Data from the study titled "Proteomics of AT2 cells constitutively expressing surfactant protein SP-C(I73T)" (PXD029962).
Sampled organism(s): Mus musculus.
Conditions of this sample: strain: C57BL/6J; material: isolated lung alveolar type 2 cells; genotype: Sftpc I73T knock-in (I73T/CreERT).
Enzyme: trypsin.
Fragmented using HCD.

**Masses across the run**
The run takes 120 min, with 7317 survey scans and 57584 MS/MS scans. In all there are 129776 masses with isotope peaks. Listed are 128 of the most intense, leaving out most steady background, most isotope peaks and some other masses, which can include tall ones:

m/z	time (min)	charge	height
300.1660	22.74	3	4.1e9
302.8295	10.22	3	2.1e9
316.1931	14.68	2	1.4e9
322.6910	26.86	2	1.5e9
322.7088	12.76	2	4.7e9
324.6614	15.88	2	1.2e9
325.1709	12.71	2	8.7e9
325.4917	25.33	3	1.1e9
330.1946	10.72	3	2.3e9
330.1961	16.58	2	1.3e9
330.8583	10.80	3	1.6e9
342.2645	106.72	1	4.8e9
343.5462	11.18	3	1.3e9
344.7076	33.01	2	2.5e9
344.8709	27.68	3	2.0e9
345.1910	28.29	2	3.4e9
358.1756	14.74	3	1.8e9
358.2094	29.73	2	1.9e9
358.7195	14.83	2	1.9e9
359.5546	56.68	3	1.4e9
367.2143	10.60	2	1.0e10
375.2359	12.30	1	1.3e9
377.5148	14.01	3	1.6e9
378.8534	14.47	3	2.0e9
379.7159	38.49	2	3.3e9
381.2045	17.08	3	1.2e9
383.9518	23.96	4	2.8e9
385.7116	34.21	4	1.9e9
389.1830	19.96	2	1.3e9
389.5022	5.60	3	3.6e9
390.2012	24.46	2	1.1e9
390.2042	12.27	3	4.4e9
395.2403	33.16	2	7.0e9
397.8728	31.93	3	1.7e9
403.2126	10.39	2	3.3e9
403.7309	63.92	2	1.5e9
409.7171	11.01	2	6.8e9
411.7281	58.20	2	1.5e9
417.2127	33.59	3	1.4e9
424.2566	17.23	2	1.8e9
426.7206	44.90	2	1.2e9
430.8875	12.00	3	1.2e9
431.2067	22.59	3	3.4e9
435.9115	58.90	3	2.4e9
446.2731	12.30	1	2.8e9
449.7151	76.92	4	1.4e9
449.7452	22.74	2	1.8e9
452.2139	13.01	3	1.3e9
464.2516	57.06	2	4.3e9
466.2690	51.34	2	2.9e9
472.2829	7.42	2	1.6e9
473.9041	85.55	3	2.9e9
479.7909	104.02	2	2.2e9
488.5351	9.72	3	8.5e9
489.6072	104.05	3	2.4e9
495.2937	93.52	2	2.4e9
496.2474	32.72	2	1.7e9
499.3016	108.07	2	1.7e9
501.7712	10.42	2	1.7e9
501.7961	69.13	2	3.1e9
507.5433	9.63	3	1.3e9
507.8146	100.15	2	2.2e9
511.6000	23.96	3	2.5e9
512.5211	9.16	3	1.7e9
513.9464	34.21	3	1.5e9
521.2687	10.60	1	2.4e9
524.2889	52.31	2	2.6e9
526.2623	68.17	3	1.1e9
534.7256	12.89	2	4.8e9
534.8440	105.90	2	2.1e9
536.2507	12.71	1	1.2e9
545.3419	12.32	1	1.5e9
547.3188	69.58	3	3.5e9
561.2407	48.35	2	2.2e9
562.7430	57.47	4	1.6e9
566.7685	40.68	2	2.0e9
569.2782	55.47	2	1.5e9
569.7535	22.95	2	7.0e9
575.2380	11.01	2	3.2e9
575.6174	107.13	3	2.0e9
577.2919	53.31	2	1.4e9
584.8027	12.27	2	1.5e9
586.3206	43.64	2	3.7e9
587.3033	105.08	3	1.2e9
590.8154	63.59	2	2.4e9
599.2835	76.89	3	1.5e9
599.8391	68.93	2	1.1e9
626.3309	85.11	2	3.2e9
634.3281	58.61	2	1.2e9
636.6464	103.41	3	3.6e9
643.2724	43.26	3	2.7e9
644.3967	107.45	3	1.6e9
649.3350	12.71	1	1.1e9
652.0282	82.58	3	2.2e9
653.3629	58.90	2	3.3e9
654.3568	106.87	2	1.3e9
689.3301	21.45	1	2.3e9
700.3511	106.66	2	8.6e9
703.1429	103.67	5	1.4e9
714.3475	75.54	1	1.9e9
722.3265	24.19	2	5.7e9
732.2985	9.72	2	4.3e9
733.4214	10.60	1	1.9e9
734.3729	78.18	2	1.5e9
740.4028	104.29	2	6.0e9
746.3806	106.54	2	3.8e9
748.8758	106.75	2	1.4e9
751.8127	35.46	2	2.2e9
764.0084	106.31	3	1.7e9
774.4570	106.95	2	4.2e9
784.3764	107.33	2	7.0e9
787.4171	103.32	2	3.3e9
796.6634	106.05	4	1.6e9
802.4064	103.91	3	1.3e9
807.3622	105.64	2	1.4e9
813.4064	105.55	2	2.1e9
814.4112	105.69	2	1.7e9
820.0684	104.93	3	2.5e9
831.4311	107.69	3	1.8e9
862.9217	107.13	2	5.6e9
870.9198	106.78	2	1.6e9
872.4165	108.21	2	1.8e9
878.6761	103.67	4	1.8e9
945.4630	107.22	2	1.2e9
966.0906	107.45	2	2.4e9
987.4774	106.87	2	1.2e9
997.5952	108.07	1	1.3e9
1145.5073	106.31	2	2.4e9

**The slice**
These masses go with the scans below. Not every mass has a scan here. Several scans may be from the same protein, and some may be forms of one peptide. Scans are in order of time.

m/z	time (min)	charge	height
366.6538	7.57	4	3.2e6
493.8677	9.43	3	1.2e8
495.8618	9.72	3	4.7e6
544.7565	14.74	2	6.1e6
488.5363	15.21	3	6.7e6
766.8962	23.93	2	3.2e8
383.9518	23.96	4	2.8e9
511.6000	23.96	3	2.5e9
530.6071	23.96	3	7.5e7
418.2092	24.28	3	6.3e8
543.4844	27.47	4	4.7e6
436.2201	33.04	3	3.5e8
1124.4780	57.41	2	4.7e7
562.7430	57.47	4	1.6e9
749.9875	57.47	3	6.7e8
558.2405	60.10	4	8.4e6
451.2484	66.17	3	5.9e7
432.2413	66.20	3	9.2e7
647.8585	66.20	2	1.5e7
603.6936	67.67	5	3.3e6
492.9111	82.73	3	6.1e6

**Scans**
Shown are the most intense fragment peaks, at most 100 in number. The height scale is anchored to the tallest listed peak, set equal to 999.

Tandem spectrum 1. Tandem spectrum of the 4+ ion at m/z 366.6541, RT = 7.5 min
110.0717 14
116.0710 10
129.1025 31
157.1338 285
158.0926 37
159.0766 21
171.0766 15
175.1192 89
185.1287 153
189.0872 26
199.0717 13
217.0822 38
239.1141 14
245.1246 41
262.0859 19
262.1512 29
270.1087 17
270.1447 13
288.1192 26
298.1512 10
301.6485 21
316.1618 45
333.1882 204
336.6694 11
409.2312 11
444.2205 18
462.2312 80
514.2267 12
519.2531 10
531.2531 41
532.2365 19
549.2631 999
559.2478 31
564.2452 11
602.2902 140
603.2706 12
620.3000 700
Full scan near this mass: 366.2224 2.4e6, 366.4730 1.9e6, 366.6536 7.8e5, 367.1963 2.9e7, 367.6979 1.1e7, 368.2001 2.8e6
Putative peptide: TC[Carbamidomethyl]VADESHAGC[Carbamidomethyl]EK
Confidence: possible, 60%
Alternative assignments: n/a
Protein: Albumin (ALB, P02769, Bos taurus), a common contaminant, if the peptide is right
Ions assigned:
y5	564.2452
b2	262.0859
y1-18	129.1025
imm. H	110.0717

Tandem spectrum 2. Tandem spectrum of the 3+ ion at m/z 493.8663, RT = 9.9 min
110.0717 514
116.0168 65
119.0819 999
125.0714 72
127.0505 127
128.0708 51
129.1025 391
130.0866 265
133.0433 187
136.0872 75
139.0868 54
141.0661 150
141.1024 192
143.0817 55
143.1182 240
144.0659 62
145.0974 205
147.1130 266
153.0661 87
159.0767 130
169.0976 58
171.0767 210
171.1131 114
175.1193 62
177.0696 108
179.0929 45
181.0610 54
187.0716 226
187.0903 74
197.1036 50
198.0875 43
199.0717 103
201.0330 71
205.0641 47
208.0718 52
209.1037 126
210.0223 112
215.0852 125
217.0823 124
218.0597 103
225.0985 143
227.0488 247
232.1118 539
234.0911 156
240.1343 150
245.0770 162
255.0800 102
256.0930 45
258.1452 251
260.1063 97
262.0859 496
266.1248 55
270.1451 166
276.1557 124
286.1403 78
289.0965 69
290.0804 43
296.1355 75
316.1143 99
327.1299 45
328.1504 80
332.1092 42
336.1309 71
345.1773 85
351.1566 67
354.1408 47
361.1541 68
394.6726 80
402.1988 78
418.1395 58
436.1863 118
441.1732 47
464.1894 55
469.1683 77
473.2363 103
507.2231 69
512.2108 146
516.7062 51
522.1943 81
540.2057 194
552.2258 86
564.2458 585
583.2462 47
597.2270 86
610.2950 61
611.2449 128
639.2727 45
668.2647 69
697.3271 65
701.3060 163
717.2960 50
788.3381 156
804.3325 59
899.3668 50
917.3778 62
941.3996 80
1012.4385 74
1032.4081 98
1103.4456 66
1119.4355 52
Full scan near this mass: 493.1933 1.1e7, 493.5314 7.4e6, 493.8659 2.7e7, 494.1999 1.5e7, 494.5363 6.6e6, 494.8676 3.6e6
Putative peptide: unassigned

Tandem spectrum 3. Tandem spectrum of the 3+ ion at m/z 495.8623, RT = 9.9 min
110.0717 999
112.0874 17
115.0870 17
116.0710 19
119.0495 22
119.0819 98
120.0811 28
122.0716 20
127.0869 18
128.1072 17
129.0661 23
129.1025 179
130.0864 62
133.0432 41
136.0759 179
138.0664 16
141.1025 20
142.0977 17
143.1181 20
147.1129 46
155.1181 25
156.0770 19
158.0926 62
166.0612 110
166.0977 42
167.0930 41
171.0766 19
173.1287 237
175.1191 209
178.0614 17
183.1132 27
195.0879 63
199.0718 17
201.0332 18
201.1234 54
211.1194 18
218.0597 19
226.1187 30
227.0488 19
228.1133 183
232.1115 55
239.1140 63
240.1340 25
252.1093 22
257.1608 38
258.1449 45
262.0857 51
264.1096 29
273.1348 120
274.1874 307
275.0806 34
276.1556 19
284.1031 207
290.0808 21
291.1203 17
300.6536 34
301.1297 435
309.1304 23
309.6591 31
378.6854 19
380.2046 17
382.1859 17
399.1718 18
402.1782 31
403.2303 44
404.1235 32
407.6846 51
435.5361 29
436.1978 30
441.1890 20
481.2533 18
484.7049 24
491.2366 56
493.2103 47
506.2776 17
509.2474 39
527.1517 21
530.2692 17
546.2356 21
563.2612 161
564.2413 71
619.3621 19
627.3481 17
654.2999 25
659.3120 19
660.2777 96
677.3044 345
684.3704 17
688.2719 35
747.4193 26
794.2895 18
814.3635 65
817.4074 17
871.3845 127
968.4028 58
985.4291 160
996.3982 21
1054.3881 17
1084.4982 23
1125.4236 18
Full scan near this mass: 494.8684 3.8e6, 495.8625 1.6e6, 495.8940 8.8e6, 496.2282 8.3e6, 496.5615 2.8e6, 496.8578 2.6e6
Putative peptide: TC[Carbamidomethyl]VADESHAGC[Carbamidomethyl]EK and a sodium ion in place of a proton (+21.982 Da), position not fixed by the fragments
Confidence: likely, 75%
Alternative assignments: n/a
Protein: Albumin (ALB, P02769, Bos taurus), a common contaminant, if the peptide is right
Ions assigned:
y1	147.1129
y2	276.1556
y4	493.2103
y5	564.2413
y9	1054.3881
y10	1125.4236
b2	262.0857
y1-18	129.1025
y1-17	130.0864
y2-18	258.1449
y5-18	546.2356
imm. H	110.0717
imm. C(cam)	133.0432

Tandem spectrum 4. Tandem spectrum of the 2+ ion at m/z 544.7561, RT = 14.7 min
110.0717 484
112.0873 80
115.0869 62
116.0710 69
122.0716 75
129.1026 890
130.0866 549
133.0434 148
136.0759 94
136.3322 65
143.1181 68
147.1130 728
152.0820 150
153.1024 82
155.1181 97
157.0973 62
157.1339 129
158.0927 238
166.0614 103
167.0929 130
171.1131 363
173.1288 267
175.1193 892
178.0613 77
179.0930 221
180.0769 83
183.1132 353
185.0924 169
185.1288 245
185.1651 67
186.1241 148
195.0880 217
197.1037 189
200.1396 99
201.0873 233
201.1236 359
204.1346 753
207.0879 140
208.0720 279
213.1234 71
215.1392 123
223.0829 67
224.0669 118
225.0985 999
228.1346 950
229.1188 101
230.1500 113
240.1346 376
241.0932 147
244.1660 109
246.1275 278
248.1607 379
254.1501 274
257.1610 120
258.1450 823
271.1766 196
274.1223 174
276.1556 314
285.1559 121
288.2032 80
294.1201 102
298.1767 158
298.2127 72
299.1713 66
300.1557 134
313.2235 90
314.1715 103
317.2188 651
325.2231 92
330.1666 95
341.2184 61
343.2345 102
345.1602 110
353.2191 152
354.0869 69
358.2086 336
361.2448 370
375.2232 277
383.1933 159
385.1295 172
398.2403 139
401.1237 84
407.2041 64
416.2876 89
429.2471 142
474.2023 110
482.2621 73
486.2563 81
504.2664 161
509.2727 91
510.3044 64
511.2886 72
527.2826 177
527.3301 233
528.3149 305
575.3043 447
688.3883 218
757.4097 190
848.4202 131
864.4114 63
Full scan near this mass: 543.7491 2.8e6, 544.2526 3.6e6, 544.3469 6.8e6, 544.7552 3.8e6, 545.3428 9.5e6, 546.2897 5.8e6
Putative peptide: SH[Oxidation]C[Carbamidomethyl]IAEVEK
Confidence: likely, 75%
Alternative assignments: n/a
Protein: Albumin (ALB, P02769, Bos taurus), a common contaminant, if the peptide is right
Ions assigned:
y1	147.1130
y2	276.1556
y3	375.2232
y4	504.2664
y5	575.3043
y6	688.3883
y7	848.4202
b2	241.0932
b3	401.1237
y1-18	129.1026
y1-17	130.0866
y2-18	258.1450
y4-18	486.2563
b2-18	223.0829
internal AEV	300.1557
internal IAE	314.1715
internal C[Carbamidomethyl]IA	345.1602
internal C[Carbamidomethyl]IAE	474.2023
imm. H	110.0717
imm. C(cam)	133.0434

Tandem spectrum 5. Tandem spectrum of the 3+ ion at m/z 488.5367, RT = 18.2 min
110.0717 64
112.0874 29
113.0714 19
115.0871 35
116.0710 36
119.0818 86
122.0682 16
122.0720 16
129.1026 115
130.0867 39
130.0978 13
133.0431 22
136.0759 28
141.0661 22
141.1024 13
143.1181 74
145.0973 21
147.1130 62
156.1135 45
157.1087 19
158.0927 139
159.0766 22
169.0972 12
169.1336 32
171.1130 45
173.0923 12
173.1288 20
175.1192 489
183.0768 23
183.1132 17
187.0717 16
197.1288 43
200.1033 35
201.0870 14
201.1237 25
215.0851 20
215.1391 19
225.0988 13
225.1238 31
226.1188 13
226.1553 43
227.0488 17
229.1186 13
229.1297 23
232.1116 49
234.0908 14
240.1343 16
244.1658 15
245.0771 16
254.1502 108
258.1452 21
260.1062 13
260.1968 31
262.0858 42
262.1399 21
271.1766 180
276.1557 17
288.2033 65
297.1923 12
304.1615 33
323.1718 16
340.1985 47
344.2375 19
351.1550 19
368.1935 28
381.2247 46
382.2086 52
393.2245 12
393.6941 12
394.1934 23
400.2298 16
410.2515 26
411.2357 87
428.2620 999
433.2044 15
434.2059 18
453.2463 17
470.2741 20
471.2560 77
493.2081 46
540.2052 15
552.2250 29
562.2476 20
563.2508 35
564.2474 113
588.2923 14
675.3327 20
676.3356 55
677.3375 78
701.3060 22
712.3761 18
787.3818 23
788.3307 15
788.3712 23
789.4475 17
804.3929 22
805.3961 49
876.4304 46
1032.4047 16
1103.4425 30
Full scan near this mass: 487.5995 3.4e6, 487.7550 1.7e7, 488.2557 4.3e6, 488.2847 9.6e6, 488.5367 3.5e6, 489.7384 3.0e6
Putative peptide: TC[Carbamidomethyl]VADESHAGC[Carbamidomethyl]EK
Confidence: probable, 90%
Alternative assignments: n/a
Protein: Albumin (ALB, P02769, Bos taurus), a common contaminant
Ions assigned:
y1	147.1130
y2	276.1557
y4	493.2081
y5	564.2474
y6	701.3060
y6^2	351.1550
y7	788.3307
y9	1032.4047
y10	1103.4425
y10^2	552.2250
b2	262.0858
y1-18	129.1026
y1-17	130.0867
y2-18	258.1452
a2	234.0908
imm. H	110.0717
imm. C(cam)	133.0431

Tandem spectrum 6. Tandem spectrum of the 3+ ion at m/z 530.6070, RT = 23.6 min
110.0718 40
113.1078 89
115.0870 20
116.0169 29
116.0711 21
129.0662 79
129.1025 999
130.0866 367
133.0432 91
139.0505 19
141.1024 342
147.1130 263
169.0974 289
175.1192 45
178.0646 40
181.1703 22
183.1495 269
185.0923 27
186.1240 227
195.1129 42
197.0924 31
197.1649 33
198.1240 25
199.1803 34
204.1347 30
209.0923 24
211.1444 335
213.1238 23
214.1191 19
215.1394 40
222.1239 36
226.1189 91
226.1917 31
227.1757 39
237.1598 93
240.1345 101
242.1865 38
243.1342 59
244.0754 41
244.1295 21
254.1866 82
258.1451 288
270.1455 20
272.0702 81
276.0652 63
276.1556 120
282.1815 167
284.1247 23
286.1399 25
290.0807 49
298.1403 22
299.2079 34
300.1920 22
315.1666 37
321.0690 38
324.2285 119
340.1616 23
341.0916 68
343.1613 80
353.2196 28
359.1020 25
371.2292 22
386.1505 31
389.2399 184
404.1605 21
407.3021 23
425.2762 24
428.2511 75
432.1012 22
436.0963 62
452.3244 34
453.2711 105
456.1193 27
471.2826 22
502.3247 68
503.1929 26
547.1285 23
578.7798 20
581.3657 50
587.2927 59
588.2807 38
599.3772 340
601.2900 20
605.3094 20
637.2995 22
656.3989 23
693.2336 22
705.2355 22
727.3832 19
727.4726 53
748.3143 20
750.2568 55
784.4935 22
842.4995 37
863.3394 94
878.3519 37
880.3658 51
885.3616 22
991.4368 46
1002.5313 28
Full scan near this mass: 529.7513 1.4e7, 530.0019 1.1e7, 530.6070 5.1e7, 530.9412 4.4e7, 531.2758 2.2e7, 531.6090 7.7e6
Putative peptide: LK[Carbamidomethyl]EC[Carbamidomethyl]C[Carbamidomethyl]DKPLLEK
Confidence: possible, 45%
Alternative assignments: [Carbamidomethyl]-LKEC[Carbamidomethyl]C[Carbamidomethyl]DKPLLEK [unlikely, 30%]
Positional isomers that this scan does not fully resolve.
Protein: Albumin (ALB, P02769, Bos taurus), a common contaminant, if the peptide is right
Ions assigned for the leading candidate:
y1	147.1130
y2	276.1556
y3	389.2399
y4	502.3247
y5	599.3772
y5^2	300.1920
y6	727.4726
y7	842.4995
y8	1002.5313
b2	299.2079
b3	428.2511
b4	588.2807
b5	748.3143
b6	863.3394
b7	991.4368
b9^2	601.2900
y1-18	129.1025
y1-17	130.0866
y2-18	258.1451
y3-18	371.2292
y5-18	581.3657
y10-18^2	637.2995
b2-17	282.1815
b2-18^2	141.1024
internal PLL	324.2285
internal C[Carbamidomethyl]DK	404.1605
internal C[Carbamidomethyl]C[Carbamidomethyl]D	436.0963
internal KPLL	452.3244
internal PLLE	453.2711
imm. C(cam)	133.0432

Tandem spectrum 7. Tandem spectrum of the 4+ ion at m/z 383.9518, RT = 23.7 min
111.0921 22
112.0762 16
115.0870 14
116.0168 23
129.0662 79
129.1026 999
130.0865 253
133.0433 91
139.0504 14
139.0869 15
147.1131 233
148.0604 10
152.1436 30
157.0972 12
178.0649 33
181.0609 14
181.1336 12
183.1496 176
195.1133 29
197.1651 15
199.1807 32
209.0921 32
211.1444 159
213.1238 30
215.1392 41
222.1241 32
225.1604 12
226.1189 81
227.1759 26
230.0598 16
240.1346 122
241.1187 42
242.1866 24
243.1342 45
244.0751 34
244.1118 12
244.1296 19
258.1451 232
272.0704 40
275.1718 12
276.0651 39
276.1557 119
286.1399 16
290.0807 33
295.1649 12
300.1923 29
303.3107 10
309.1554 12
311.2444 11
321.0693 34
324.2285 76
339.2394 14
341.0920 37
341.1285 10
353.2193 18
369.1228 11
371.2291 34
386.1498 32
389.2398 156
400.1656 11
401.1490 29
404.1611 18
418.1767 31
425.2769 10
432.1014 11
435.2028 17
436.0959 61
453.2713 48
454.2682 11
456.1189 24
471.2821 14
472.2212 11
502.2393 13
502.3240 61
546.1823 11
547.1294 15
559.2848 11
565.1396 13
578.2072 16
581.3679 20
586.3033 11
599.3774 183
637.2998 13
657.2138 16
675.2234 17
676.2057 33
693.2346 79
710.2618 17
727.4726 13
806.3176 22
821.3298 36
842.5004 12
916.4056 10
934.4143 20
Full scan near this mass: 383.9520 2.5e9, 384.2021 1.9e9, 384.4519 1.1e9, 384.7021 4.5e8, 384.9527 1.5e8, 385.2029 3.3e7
Putative peptide: LKEC[Carbamidomethyl]C[Carbamidomethyl]DKPLLEK
Confidence: confident, 99%
Alternative assignments: n/a
Protein: Albumin (ALB, P02769, Bos taurus), a common contaminant
Ions assigned:
y1	147.1131
y2	276.1557
y3	389.2398
y4	502.3240
y5	599.3774
y5^2	300.1923
y6	727.4726
y7	842.5004
b2	242.1866
b3	371.2291
b6	806.3176
b7	934.4143
y1-18	129.1026
y1-17	130.0865
y2-18	258.1451
y5-18	581.3679
y10-18^2	637.2998
b2-17	225.1604
b3-18	353.2193
b7-18	916.4056
internal PLL	324.2285
internal KPL	339.2394
internal KEC[Carbamidomethyl]-18	400.1656
internal C[Carbamidomethyl]DK	404.1611
internal KEC[Carbamidomethyl]	418.1767
internal C[Carbamidomethyl]C[Carbamidomethyl]D	436.0959
internal PLLE	453.2713
internal DKPL	454.2682
internal EC[Carbamidomethyl]C[Carbamidomethyl]D	565.1396
internal KEC[Carbamidomethyl]C[Carbamidomethyl]	578.2072
imm. C(cam)	133.0433

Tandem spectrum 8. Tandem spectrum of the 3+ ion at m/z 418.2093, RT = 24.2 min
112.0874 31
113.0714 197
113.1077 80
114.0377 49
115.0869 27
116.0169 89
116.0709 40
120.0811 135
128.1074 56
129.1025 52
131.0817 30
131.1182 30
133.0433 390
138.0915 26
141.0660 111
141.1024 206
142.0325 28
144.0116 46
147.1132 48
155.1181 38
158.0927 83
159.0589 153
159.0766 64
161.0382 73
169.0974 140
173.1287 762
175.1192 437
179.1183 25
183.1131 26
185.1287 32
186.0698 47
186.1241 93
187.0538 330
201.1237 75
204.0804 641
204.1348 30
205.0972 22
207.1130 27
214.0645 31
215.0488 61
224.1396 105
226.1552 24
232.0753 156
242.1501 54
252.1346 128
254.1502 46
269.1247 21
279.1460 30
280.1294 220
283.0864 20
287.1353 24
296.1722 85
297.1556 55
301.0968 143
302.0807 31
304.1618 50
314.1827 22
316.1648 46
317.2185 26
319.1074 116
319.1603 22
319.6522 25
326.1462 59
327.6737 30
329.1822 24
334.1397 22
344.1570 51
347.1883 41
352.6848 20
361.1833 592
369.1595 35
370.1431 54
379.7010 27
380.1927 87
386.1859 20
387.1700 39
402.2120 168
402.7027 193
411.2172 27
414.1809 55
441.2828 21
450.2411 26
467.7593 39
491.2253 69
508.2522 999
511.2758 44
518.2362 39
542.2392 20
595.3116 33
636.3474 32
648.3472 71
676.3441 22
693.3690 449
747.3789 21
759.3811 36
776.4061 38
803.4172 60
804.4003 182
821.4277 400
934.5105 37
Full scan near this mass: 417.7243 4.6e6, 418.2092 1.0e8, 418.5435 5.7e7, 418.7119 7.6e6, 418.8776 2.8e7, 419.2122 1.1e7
Putative peptide: C[Carbamidomethyl]ASIQK[Carbamidomethyl]FGER
Confidence: possible, 45%
Alternative assignments: C[Carbamidomethyl]ASLQK[Carbamidomethyl]FGER [possible, 45%]
The I/L forms fit the peaks equally well.
Protein: Albumin (ALB, P02769, Bos taurus), a common contaminant
Ions assigned for the leading candidate:
y1	175.1192
y2	304.1618
y3	361.1833
y4	508.2522
y5	693.3690
y5^2	347.1883
y6	821.4277
y6^2	411.2172
y7	934.5105
y7^2	467.7593
y8^2	511.2758
b2	232.0753
b3	319.1074
y1-17	158.0927
y2-17	287.1353
y3-17	344.1570
y4-17	491.2253
y5-17	676.3441
y6-18	803.4172
y6-17	804.4003
y6-18^2	402.2120
y6-17^2	402.7027
b2-18	214.0645
b3-18	301.0968
b4-18	414.1809
b5-18	542.2392
a1	133.0433
a2	204.0804
internal AS-28	131.0817
internal AS-18	141.0660
internal AS	159.0766
internal SI-28	173.1287
internal SI-18	183.1131
internal SI	201.1237
internal FG	205.0972
internal IQ	242.1501
internal QK[Carbamidomethyl]	314.1827
internal SIQ	329.1822
internal FGE	334.1397
imm. R-17	112.0874
imm. F	120.0811

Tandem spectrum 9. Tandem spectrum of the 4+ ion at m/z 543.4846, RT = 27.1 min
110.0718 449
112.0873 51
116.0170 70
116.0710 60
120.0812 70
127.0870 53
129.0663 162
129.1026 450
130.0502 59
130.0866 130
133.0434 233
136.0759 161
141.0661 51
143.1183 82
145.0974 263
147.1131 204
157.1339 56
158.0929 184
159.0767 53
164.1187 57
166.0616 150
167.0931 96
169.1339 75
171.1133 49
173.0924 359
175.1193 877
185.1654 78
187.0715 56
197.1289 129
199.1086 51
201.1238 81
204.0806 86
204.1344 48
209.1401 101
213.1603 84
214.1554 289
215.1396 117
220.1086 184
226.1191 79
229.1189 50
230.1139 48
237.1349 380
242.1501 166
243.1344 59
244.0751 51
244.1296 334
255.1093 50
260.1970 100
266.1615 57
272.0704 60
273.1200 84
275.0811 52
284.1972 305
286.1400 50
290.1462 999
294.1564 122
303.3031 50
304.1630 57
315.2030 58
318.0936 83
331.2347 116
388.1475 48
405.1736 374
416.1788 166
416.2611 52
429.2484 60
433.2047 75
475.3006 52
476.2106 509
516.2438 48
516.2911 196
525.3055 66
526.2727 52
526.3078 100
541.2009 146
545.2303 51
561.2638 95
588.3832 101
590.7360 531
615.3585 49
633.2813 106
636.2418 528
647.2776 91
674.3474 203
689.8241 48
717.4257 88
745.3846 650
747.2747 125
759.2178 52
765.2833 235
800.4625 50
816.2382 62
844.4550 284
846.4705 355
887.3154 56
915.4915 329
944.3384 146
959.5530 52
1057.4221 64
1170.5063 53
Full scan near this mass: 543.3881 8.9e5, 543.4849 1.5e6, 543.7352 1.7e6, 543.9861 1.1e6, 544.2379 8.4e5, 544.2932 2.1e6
Putative peptide: VHK[Carbamidomethyl]EC[Carbamidomethyl]C[Carbamidomethyl]HGDLLEC[Carbamidomethyl]ADDR
Confidence: unlikely, 35%
Alternative assignments: VHKEC[Carbamidomethyl]C[Carbamidomethyl]H[Carbamidomethyl]GDLLEC[Carbamidomethyl]ADDR [unlikely, 25%]; [Carbamidomethyl]-VHKEC[Carbamidomethyl]C[Carbamidomethyl]HGDLLEC[Carbamidomethyl]ADDR [unlikely, 5%]
Positional isomers that this scan does not fully resolve.
Protein: Albumin (ALB, P02769, Bos taurus), a common contaminant, if the peptide is right
Ions assigned for the leading candidate:
y1	175.1193
y2	290.1462
y3	405.1736
y4	476.2106
y5	636.2418
y6	765.2833
b2	237.1349
b9^2	590.7360
b10^2	647.2776
y1-17	158.0929
y2-17	273.1200
y3-17	388.1475
y6-18	747.2747
y9-17^2	545.2303
a2	209.1401
internal GDL	286.1400
imm. H	110.0718
imm. R-17	112.0873
imm. C(cam)	133.0434

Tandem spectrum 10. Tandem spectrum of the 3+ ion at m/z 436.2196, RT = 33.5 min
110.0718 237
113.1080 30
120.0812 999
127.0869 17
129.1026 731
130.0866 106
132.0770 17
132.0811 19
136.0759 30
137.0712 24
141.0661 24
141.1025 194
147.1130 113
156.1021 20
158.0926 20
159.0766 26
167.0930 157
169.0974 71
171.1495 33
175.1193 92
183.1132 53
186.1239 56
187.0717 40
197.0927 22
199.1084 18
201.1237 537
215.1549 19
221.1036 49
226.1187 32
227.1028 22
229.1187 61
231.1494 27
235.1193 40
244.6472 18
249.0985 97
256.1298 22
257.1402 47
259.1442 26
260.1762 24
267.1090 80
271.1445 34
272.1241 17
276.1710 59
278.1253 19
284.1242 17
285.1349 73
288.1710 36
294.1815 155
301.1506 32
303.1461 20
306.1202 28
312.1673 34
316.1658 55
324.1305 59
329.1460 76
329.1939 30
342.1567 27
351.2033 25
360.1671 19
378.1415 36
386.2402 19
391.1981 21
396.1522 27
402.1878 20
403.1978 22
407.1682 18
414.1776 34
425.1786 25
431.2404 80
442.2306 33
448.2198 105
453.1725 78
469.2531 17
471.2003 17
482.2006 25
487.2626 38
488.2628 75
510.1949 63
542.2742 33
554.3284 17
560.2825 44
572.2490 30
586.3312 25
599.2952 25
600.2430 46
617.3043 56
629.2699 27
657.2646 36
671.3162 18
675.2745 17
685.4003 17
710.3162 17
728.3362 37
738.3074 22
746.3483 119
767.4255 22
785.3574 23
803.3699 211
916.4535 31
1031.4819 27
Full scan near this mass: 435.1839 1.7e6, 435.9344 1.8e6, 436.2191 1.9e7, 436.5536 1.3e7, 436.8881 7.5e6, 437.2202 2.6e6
Putative peptide: FKDLGEEH[Carbamidomethyl]FK
Confidence: possible, 55%
Alternative assignments: FKDLGEE[Carbamidomethyl]HFK [unlikely, 10%]; FKDLGE[Carbamidomethyl]EHFK [unlikely, 10%]
Positional isomers that this scan does not fully resolve.
Protein: Albumin (ALB, P02769, Bos taurus), a common contaminant, if the peptide is right
Ions assigned for the leading candidate:
y1	147.1130
y2	294.1815
y3	488.2628
y4	617.3043
y5	746.3483
y6	803.3699
y6^2	402.1878
y7	916.4535
y8	1031.4819
b2	276.1710
b3	391.1981
y1-18	129.1026
y1-17	130.0866
y4-18	599.2952
y5-18	728.3362
y6-18	785.3574
b2-17	259.1442
internal EEH[Carbamidomethyl]	453.1725
internal EH[Carbamidomethyl]F	471.2003
internal GEEH[Carbamidomethyl]	510.1949
internal EEH[Carbamidomethyl]F	600.2430
imm. H	110.0718
imm. F	120.0812

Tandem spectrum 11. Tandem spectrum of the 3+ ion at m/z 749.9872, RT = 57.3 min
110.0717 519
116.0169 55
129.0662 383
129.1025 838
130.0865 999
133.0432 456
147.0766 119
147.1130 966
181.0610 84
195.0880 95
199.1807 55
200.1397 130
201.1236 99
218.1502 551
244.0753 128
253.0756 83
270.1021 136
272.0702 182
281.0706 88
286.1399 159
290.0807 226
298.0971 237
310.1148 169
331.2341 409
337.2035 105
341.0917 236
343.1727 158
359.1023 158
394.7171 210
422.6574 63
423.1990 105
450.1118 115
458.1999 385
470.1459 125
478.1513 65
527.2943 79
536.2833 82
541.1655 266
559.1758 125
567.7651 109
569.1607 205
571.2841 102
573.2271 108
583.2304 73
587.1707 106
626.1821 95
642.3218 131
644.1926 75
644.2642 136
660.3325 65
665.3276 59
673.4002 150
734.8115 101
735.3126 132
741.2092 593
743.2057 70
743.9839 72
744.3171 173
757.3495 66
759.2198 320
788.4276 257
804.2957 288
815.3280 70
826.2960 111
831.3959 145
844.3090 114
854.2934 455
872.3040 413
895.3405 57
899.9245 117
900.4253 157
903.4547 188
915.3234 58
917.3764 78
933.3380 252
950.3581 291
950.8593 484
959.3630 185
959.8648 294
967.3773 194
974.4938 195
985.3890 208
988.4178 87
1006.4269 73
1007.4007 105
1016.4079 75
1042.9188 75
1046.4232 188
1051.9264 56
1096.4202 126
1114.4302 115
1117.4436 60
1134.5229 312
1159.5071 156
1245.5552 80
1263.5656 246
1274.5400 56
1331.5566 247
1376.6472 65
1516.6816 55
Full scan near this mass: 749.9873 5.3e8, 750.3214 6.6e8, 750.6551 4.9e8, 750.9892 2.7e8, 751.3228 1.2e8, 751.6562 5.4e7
Putative peptide: EC[Carbamidomethyl]C[Carbamidomethyl]HGDLLEC[Carbamidomethyl]ADDRADLAK
Confidence: confident, 99%
Alternative assignments: n/a
Protein: Albumin (ALB, P02769, Bos taurus), a common contaminant
Ions assigned:
y1	147.1130
y2	218.1502
y3	331.2341
y6	673.4002
y6^2	337.2035
y7	788.4276
y7^2	394.7171
y8	903.4547
y9	974.4938
y10	1134.5229
y10^2	567.7651
y11	1263.5656
y12	1376.6472
y15^2	831.3959
y16^2	899.9245
b2	290.0807
b3	450.1118
b4	587.1707
b5	644.1926
b6	759.2198
b7	872.3040
b8	985.3890
b9	1114.4302
b16^2	959.3630
y1-18	129.1025
y1-17	130.0865
y2-18	200.1397
y2-17	201.1236
y11-18	1245.5552
b2-18	272.0702
b4-18	569.1607
b5-18	626.1821
b6-18	741.2092
b7-18	854.2934
b8-18	967.3773
b9-18	1096.4202
b16-18^2	950.3581
b17-17^2	1007.4007
b18-17^2	1042.9188
a4	559.1758
a7	844.3090
prec-18^3	743.9839
prec-17^3	744.3171
internal HG	195.0880
internal C[Carbamidomethyl]H-28	270.1021
internal GDL	286.1399
internal C[Carbamidomethyl]H	298.0971
internal HGD	310.1148
internal DRA	343.1727
internal HGDL	423.1990
internal ADDR	458.1999
internal C[Carbamidomethyl]HGD	470.1459
imm. H	110.0717
imm. C(cam)	133.0432
y16^2+i	900.4253
b16-18^2+i	950.8593
b16^2+i	959.8648

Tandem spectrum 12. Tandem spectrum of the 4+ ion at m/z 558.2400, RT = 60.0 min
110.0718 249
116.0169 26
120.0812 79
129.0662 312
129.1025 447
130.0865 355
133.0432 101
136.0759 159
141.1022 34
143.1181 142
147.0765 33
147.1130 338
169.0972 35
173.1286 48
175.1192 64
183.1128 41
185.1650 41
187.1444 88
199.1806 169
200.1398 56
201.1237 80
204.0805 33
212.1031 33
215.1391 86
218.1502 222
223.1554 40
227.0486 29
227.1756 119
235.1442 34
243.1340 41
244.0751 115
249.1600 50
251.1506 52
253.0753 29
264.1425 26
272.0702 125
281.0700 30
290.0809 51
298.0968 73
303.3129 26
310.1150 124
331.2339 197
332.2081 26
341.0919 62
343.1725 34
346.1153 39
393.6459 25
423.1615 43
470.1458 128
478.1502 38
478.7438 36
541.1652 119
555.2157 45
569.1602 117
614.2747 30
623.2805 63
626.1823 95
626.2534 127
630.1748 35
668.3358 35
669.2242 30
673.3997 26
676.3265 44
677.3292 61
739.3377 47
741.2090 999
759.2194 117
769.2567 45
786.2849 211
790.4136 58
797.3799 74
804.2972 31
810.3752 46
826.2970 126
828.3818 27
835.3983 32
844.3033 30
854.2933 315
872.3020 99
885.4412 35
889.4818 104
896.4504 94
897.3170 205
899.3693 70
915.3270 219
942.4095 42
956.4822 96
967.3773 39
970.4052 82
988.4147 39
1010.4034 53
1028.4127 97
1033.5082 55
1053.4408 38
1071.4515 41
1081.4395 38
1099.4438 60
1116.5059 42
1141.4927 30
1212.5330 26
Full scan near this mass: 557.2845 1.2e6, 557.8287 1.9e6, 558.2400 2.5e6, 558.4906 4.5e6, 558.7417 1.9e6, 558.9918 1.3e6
Putative peptide: EC[Carbamidomethyl]C[Carbamidomethyl]HGDLLEC[Carbamidomethyl]AD[Dehydrated]DRADLAK
Confidence: possible, 40%
Alternative assignments: EC[Carbamidomethyl]C[Carbamidomethyl]HGDLLEC[Carbamidomethyl]ADD[Dehydrated]RADLAK [possible, 40%]; EC[Carbamidomethyl]C[Carbamidomethyl]HGDLLEC[Carbamidomethyl]ADDRAD[Dehydrated]LAK [unlikely, 5%]
Positional isomers that this scan does not fully resolve.
Protein: Albumin (ALB, P02769, Bos taurus), a common contaminant
Ions assigned for the leading candidate:
y1	147.1130
y2	218.1502
y3	331.2339
y6	673.3997
y8	885.4412
y9	956.4822
y9^2	478.7438
y10	1116.5059
y11^2	623.2805
b2	290.0809
b6	759.2194
b7	872.3020
y1-18	129.1025
y1-17	130.0865
y2-18	200.1398
y2-17	201.1237
y11-18^2	614.2747
b2-18	272.0702
b4-18	569.1602
b5-18	626.1823
b6-18	741.2090
b7-18	854.2933
b8-18	967.3773
a7	844.3033
internal HGD	310.1150
internal DRA	343.1725
internal C[Carbamidomethyl]HGD	470.1458
imm. H	110.0718
imm. C(cam)	133.0432

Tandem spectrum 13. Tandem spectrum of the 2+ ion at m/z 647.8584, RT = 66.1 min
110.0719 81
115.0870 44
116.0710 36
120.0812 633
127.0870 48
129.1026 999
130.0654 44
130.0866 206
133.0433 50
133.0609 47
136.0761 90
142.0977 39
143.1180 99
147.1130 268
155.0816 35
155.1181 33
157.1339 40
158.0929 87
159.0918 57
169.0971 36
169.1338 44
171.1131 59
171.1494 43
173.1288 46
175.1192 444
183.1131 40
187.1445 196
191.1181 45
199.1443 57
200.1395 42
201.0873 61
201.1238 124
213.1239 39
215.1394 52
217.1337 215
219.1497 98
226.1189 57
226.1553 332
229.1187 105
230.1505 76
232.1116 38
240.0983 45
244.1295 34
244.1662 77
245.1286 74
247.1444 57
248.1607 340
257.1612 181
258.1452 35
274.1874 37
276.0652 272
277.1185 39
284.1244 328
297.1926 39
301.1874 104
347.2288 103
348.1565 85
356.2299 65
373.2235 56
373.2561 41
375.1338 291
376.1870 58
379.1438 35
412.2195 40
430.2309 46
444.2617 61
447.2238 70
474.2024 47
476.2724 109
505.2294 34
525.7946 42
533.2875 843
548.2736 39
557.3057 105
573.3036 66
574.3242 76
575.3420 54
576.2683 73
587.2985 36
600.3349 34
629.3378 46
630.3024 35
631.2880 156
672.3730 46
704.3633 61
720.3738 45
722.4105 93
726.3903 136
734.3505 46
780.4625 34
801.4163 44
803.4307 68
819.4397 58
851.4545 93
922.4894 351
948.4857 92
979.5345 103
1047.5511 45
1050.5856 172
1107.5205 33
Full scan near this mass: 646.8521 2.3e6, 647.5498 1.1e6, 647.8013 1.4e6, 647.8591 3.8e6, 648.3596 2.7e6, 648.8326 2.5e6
Putative peptide: FPKAEFVEVTK
Confidence: confident, 99%
Alternative assignments: n/a
Protein: Albumin (ALB, P02769, Bos taurus), a common contaminant
Ions assigned:
y1	147.1130
y2	248.1607
y3	347.2288
y4	476.2724
y5	575.3420
y6	722.4105
y7	851.4545
y8	922.4894
y9	1050.5856
y9^2	525.7946
y10^2	574.3242
b2	245.1286
b3	373.2235
b4	444.2617
b5	573.3036
b6	720.3738
b7	819.4397
b8	948.4857
b9	1047.5511
y1-18	129.1026
y1-17	130.0866
y2-18	230.1505
a2	217.1337
internal PKA	297.1926
internal AEF	348.1565
internal EFV	376.1870
internal AEFV	447.2238
internal EFVE	505.2294
internal PKAEFV	672.3730
imm. F	120.0812

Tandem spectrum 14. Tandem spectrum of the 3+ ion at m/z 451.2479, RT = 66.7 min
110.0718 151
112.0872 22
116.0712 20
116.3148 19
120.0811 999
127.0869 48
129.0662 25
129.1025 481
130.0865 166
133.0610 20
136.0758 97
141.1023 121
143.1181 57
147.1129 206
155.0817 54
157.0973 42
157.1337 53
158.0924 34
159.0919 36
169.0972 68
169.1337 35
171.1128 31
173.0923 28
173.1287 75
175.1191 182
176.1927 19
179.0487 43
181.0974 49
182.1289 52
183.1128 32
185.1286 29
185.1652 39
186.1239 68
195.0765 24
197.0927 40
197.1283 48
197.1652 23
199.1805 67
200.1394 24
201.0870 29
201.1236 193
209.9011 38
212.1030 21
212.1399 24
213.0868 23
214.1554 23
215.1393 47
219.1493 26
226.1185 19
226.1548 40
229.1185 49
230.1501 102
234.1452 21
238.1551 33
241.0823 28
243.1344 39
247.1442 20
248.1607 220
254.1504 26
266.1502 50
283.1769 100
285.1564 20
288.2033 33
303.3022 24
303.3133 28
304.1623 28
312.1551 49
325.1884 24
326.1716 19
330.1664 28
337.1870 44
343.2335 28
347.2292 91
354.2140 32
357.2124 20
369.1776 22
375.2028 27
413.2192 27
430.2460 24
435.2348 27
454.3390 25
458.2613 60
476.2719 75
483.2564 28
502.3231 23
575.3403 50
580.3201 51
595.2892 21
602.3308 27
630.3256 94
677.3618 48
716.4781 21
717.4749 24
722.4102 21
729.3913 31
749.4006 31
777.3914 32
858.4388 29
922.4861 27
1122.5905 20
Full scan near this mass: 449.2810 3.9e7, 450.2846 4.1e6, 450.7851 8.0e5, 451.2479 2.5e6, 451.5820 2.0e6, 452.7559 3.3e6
Putative peptide: [Carbamidomethyl]-FPKAEFVEVTK
Confidence: possible, 45%
Alternative assignments: FPK[Carbamidomethyl]AEFVEVTK [unlikely, 30%]
Positional isomers that this scan does not fully resolve.
Protein: Albumin (ALB, P02769, Bos taurus), a common contaminant, if the peptide is right
Ions assigned for the leading candidate:
y1	147.1129
y2	248.1607
y3	347.2292
y4	476.2719
y5	575.3403
y6	722.4102
y8	922.4861
b3	430.2460
b5	630.3256
b6	777.3914
y1-18	129.1025
y1-17	130.0865
y2-18	230.1501
y2-17^2	116.0712
y4-18	458.2613
b3-17	413.2192
a5	602.3308
a6	749.4006
internal EVT-18	312.1551
internal EVT	330.1664
imm. F	120.0811

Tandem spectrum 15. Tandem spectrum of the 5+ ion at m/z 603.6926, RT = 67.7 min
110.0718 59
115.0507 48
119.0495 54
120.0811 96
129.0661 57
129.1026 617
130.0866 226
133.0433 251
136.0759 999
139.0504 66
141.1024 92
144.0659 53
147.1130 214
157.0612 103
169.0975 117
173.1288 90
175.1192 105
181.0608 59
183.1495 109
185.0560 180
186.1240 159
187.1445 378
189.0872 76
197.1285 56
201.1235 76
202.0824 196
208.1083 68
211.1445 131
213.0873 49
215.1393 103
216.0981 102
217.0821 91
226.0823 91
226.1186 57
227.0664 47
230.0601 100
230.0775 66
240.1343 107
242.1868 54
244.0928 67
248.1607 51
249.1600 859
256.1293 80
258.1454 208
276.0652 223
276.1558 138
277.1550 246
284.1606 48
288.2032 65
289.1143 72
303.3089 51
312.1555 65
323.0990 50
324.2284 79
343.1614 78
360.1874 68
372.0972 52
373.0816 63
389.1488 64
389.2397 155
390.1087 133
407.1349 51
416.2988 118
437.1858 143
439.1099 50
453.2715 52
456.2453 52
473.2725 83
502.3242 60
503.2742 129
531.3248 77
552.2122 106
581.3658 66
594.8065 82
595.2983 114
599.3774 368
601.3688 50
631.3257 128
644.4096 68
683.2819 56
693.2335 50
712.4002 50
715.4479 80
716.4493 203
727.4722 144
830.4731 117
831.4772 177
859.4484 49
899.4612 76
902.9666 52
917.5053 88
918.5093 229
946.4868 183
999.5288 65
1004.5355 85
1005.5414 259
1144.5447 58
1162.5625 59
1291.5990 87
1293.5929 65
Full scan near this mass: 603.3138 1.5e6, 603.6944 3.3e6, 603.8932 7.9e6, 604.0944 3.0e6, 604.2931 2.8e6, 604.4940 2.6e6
Putative peptide: YIC[Carbamidomethyl]DNQDTISSK[Carbamidomethyl]LKEC[Carbamidomethyl]C[Carbamidomethyl]DKPLLEK
Confidence: unlikely, 35%
Alternative assignments: YIC[Carbamidomethyl]DNQDTISSKLK[Carbamidomethyl]EC[Carbamidomethyl]C[Carbamidomethyl]DKPLLEK [unlikely, 35%]
Positional isomers that this scan does not fully resolve.
Protein: Albumin (ALB, P02769, Bos taurus), a common contaminant, if the peptide is right
Ions assigned for the leading candidate:
y1	147.1130
y2	276.1558
y3	389.2397
y4	502.3242
y5	599.3774
y6	727.4722
y9	1162.5625
y10	1291.5990
y13^2	859.4484
y14^2	902.9666
y15^2	946.4868
y15^3	631.3257
b2	277.1550
b3	437.1858
b4	552.2122
y1-18	129.1026
y1-17	130.0866
y2-18	258.1454
y5-18	581.3658
y9-18	1144.5447
a2	249.1600
internal PLL	324.2284
internal SSK[Carbamidomethyl]	360.1874
internal IC[Carbamidomethyl]D	389.1488
internal C[Carbamidomethyl]DN	390.1087
internal PLLE	453.2715
internal ISSK[Carbamidomethyl]	473.2725
imm. C(cam)	133.0433
imm. Y	136.0759

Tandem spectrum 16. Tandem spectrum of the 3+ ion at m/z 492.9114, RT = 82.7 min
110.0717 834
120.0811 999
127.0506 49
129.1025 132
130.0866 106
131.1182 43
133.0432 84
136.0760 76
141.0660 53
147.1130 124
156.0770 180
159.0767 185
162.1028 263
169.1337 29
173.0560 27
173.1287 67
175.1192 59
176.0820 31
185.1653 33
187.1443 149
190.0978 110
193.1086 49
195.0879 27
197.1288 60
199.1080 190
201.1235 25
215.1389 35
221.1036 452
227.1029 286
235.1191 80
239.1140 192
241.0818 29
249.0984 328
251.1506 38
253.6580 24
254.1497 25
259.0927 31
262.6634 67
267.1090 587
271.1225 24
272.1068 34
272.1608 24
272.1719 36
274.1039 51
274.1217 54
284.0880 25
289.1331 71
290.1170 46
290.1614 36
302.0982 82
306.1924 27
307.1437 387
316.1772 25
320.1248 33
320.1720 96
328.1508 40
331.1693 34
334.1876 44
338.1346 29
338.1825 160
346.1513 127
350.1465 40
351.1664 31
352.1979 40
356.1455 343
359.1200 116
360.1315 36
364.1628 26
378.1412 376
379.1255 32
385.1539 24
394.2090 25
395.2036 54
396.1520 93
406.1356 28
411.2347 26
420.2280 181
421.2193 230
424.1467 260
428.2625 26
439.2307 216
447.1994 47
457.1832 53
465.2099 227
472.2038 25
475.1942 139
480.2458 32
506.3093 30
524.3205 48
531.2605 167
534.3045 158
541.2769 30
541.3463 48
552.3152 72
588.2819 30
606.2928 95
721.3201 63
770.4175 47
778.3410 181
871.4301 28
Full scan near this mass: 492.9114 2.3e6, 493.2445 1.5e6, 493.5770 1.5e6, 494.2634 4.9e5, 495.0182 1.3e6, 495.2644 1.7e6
Putative peptide: SLHTLFGDE[Carbamidomethyl]LC[Carbamidomethyl]K
Confidence: probable, 90%
Alternative assignments: n/a
Protein: Albumin (ALB, P02769, Bos taurus), a common contaminant
Ions assigned:
y1	147.1130
y2	307.1437
y3	420.2280
y4	606.2928
y5	721.3201
y6	778.3410
b2	201.1235
b3	338.1825
b4	439.2307
b5	552.3152
b8	871.4301
y1-18	129.1025
y1-17	130.0866
y2-18	289.1331
y2-17	290.1170
y4-18	588.2819
b3-18	320.1720
b4-18	421.2193
b5-18	534.3045
a2	173.1287
a4	411.2347
a5	524.3205
internal FGD	320.1248
internal LHT-18	334.1876
internal LHT	352.1979
internal GDE[Carbamidomethyl]	359.1200
internal GDE[Carbamidomethyl]L	472.2038
imm. H	110.0717
imm. F	120.0811
imm. C(cam)	133.0432

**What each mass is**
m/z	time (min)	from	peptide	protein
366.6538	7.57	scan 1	TC[Carbamidomethyl]VADESHAGC[Carbamidomethyl]EK (uncertain)	ALB of Bos taurus, a contaminant, if the peptide is right
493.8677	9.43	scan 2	unassigned	-
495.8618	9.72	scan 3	TC[Carbamidomethyl]VADESHAGC[Carbamidomethyl]EK + a sodium ion in place of a proton (+21.982 Da) (site open) (uncertain)	ALB of Bos taurus, a contaminant, if the peptide is right
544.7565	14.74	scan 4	SH[Oxidation]C[Carbamidomethyl]IAEVEK (uncertain)	ALB of Bos taurus, a contaminant, if the peptide is right
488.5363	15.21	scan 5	TC[Carbamidomethyl]VADESHAGC[Carbamidomethyl]EK	ALB of Bos taurus, a contaminant
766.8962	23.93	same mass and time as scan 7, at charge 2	LKEC[Carbamidomethyl]C[Carbamidomethyl]DKPLLEK	ALB of Bos taurus, a contaminant
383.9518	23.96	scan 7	LKEC[Carbamidomethyl]C[Carbamidomethyl]DKPLLEK	ALB of Bos taurus, a contaminant
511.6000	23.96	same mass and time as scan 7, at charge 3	LKEC[Carbamidomethyl]C[Carbamidomethyl]DKPLLEK	ALB of Bos taurus, a contaminant
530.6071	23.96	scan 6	LK[Carbamidomethyl]EC[Carbamidomethyl]C[Carbamidomethyl]DKPLLEK (only a guess)	ALB of Bos taurus, a contaminant, if the peptide is right
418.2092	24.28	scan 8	C[Carbamidomethyl]ASIQK[Carbamidomethyl]FGER (I or L uncertain)	ALB of Bos taurus, a contaminant
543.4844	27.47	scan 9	VHK[Carbamidomethyl]EC[Carbamidomethyl]C[Carbamidomethyl]HGDLLEC[Carbamidomethyl]ADDR (only a guess)	ALB of Bos taurus, a contaminant, if the peptide is right
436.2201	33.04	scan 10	FKDLGEEH[Carbamidomethyl]FK (uncertain)	ALB of Bos taurus, a contaminant, if the peptide is right
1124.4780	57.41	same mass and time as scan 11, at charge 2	EC[Carbamidomethyl]C[Carbamidomethyl]HGDLLEC[Carbamidomethyl]ADDRADLAK	ALB of Bos taurus, a contaminant
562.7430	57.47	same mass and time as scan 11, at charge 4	EC[Carbamidomethyl]C[Carbamidomethyl]HGDLLEC[Carbamidomethyl]ADDRADLAK	ALB of Bos taurus, a contaminant
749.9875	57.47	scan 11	EC[Carbamidomethyl]C[Carbamidomethyl]HGDLLEC[Carbamidomethyl]ADDRADLAK	ALB of Bos taurus, a contaminant
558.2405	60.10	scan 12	EC[Carbamidomethyl]C[Carbamidomethyl]HGDLLEC[Carbamidomethyl]AD[Dehydrated]DRADLAK (site uncertain)	ALB of Bos taurus, a contaminant
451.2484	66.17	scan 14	[Carbamidomethyl]-FPKAEFVEVTK (only a guess)	ALB of Bos taurus, a contaminant, if the peptide is right
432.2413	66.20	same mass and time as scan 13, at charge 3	FPKAEFVEVTK	ALB of Bos taurus, a contaminant
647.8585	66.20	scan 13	FPKAEFVEVTK	ALB of Bos taurus, a contaminant
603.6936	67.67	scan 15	YIC[Carbamidomethyl]DNQDTISSK[Carbamidomethyl]LKEC[Carbamidomethyl]C[Carbamidomethyl]DKPLLEK (only a guess)	ALB of Bos taurus, a contaminant, if the peptide is right
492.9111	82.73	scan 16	SLHTLFGDE[Carbamidomethyl]LC[Carbamidomethyl]K	ALB of Bos taurus, a contaminant

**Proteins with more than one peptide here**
- Scans 5, 7, 8, 11, 12, 13 and 16: 6 peptides of Albumin (ALB, P02769, Bos taurus), a common contaminant. These scans cover residues 76-100, 223-232, 246-256, 267-285 and 298-309 of its 607 residues. Scans 1, 3, 4, 6, 9, 10, 14 and 15 may belong here too.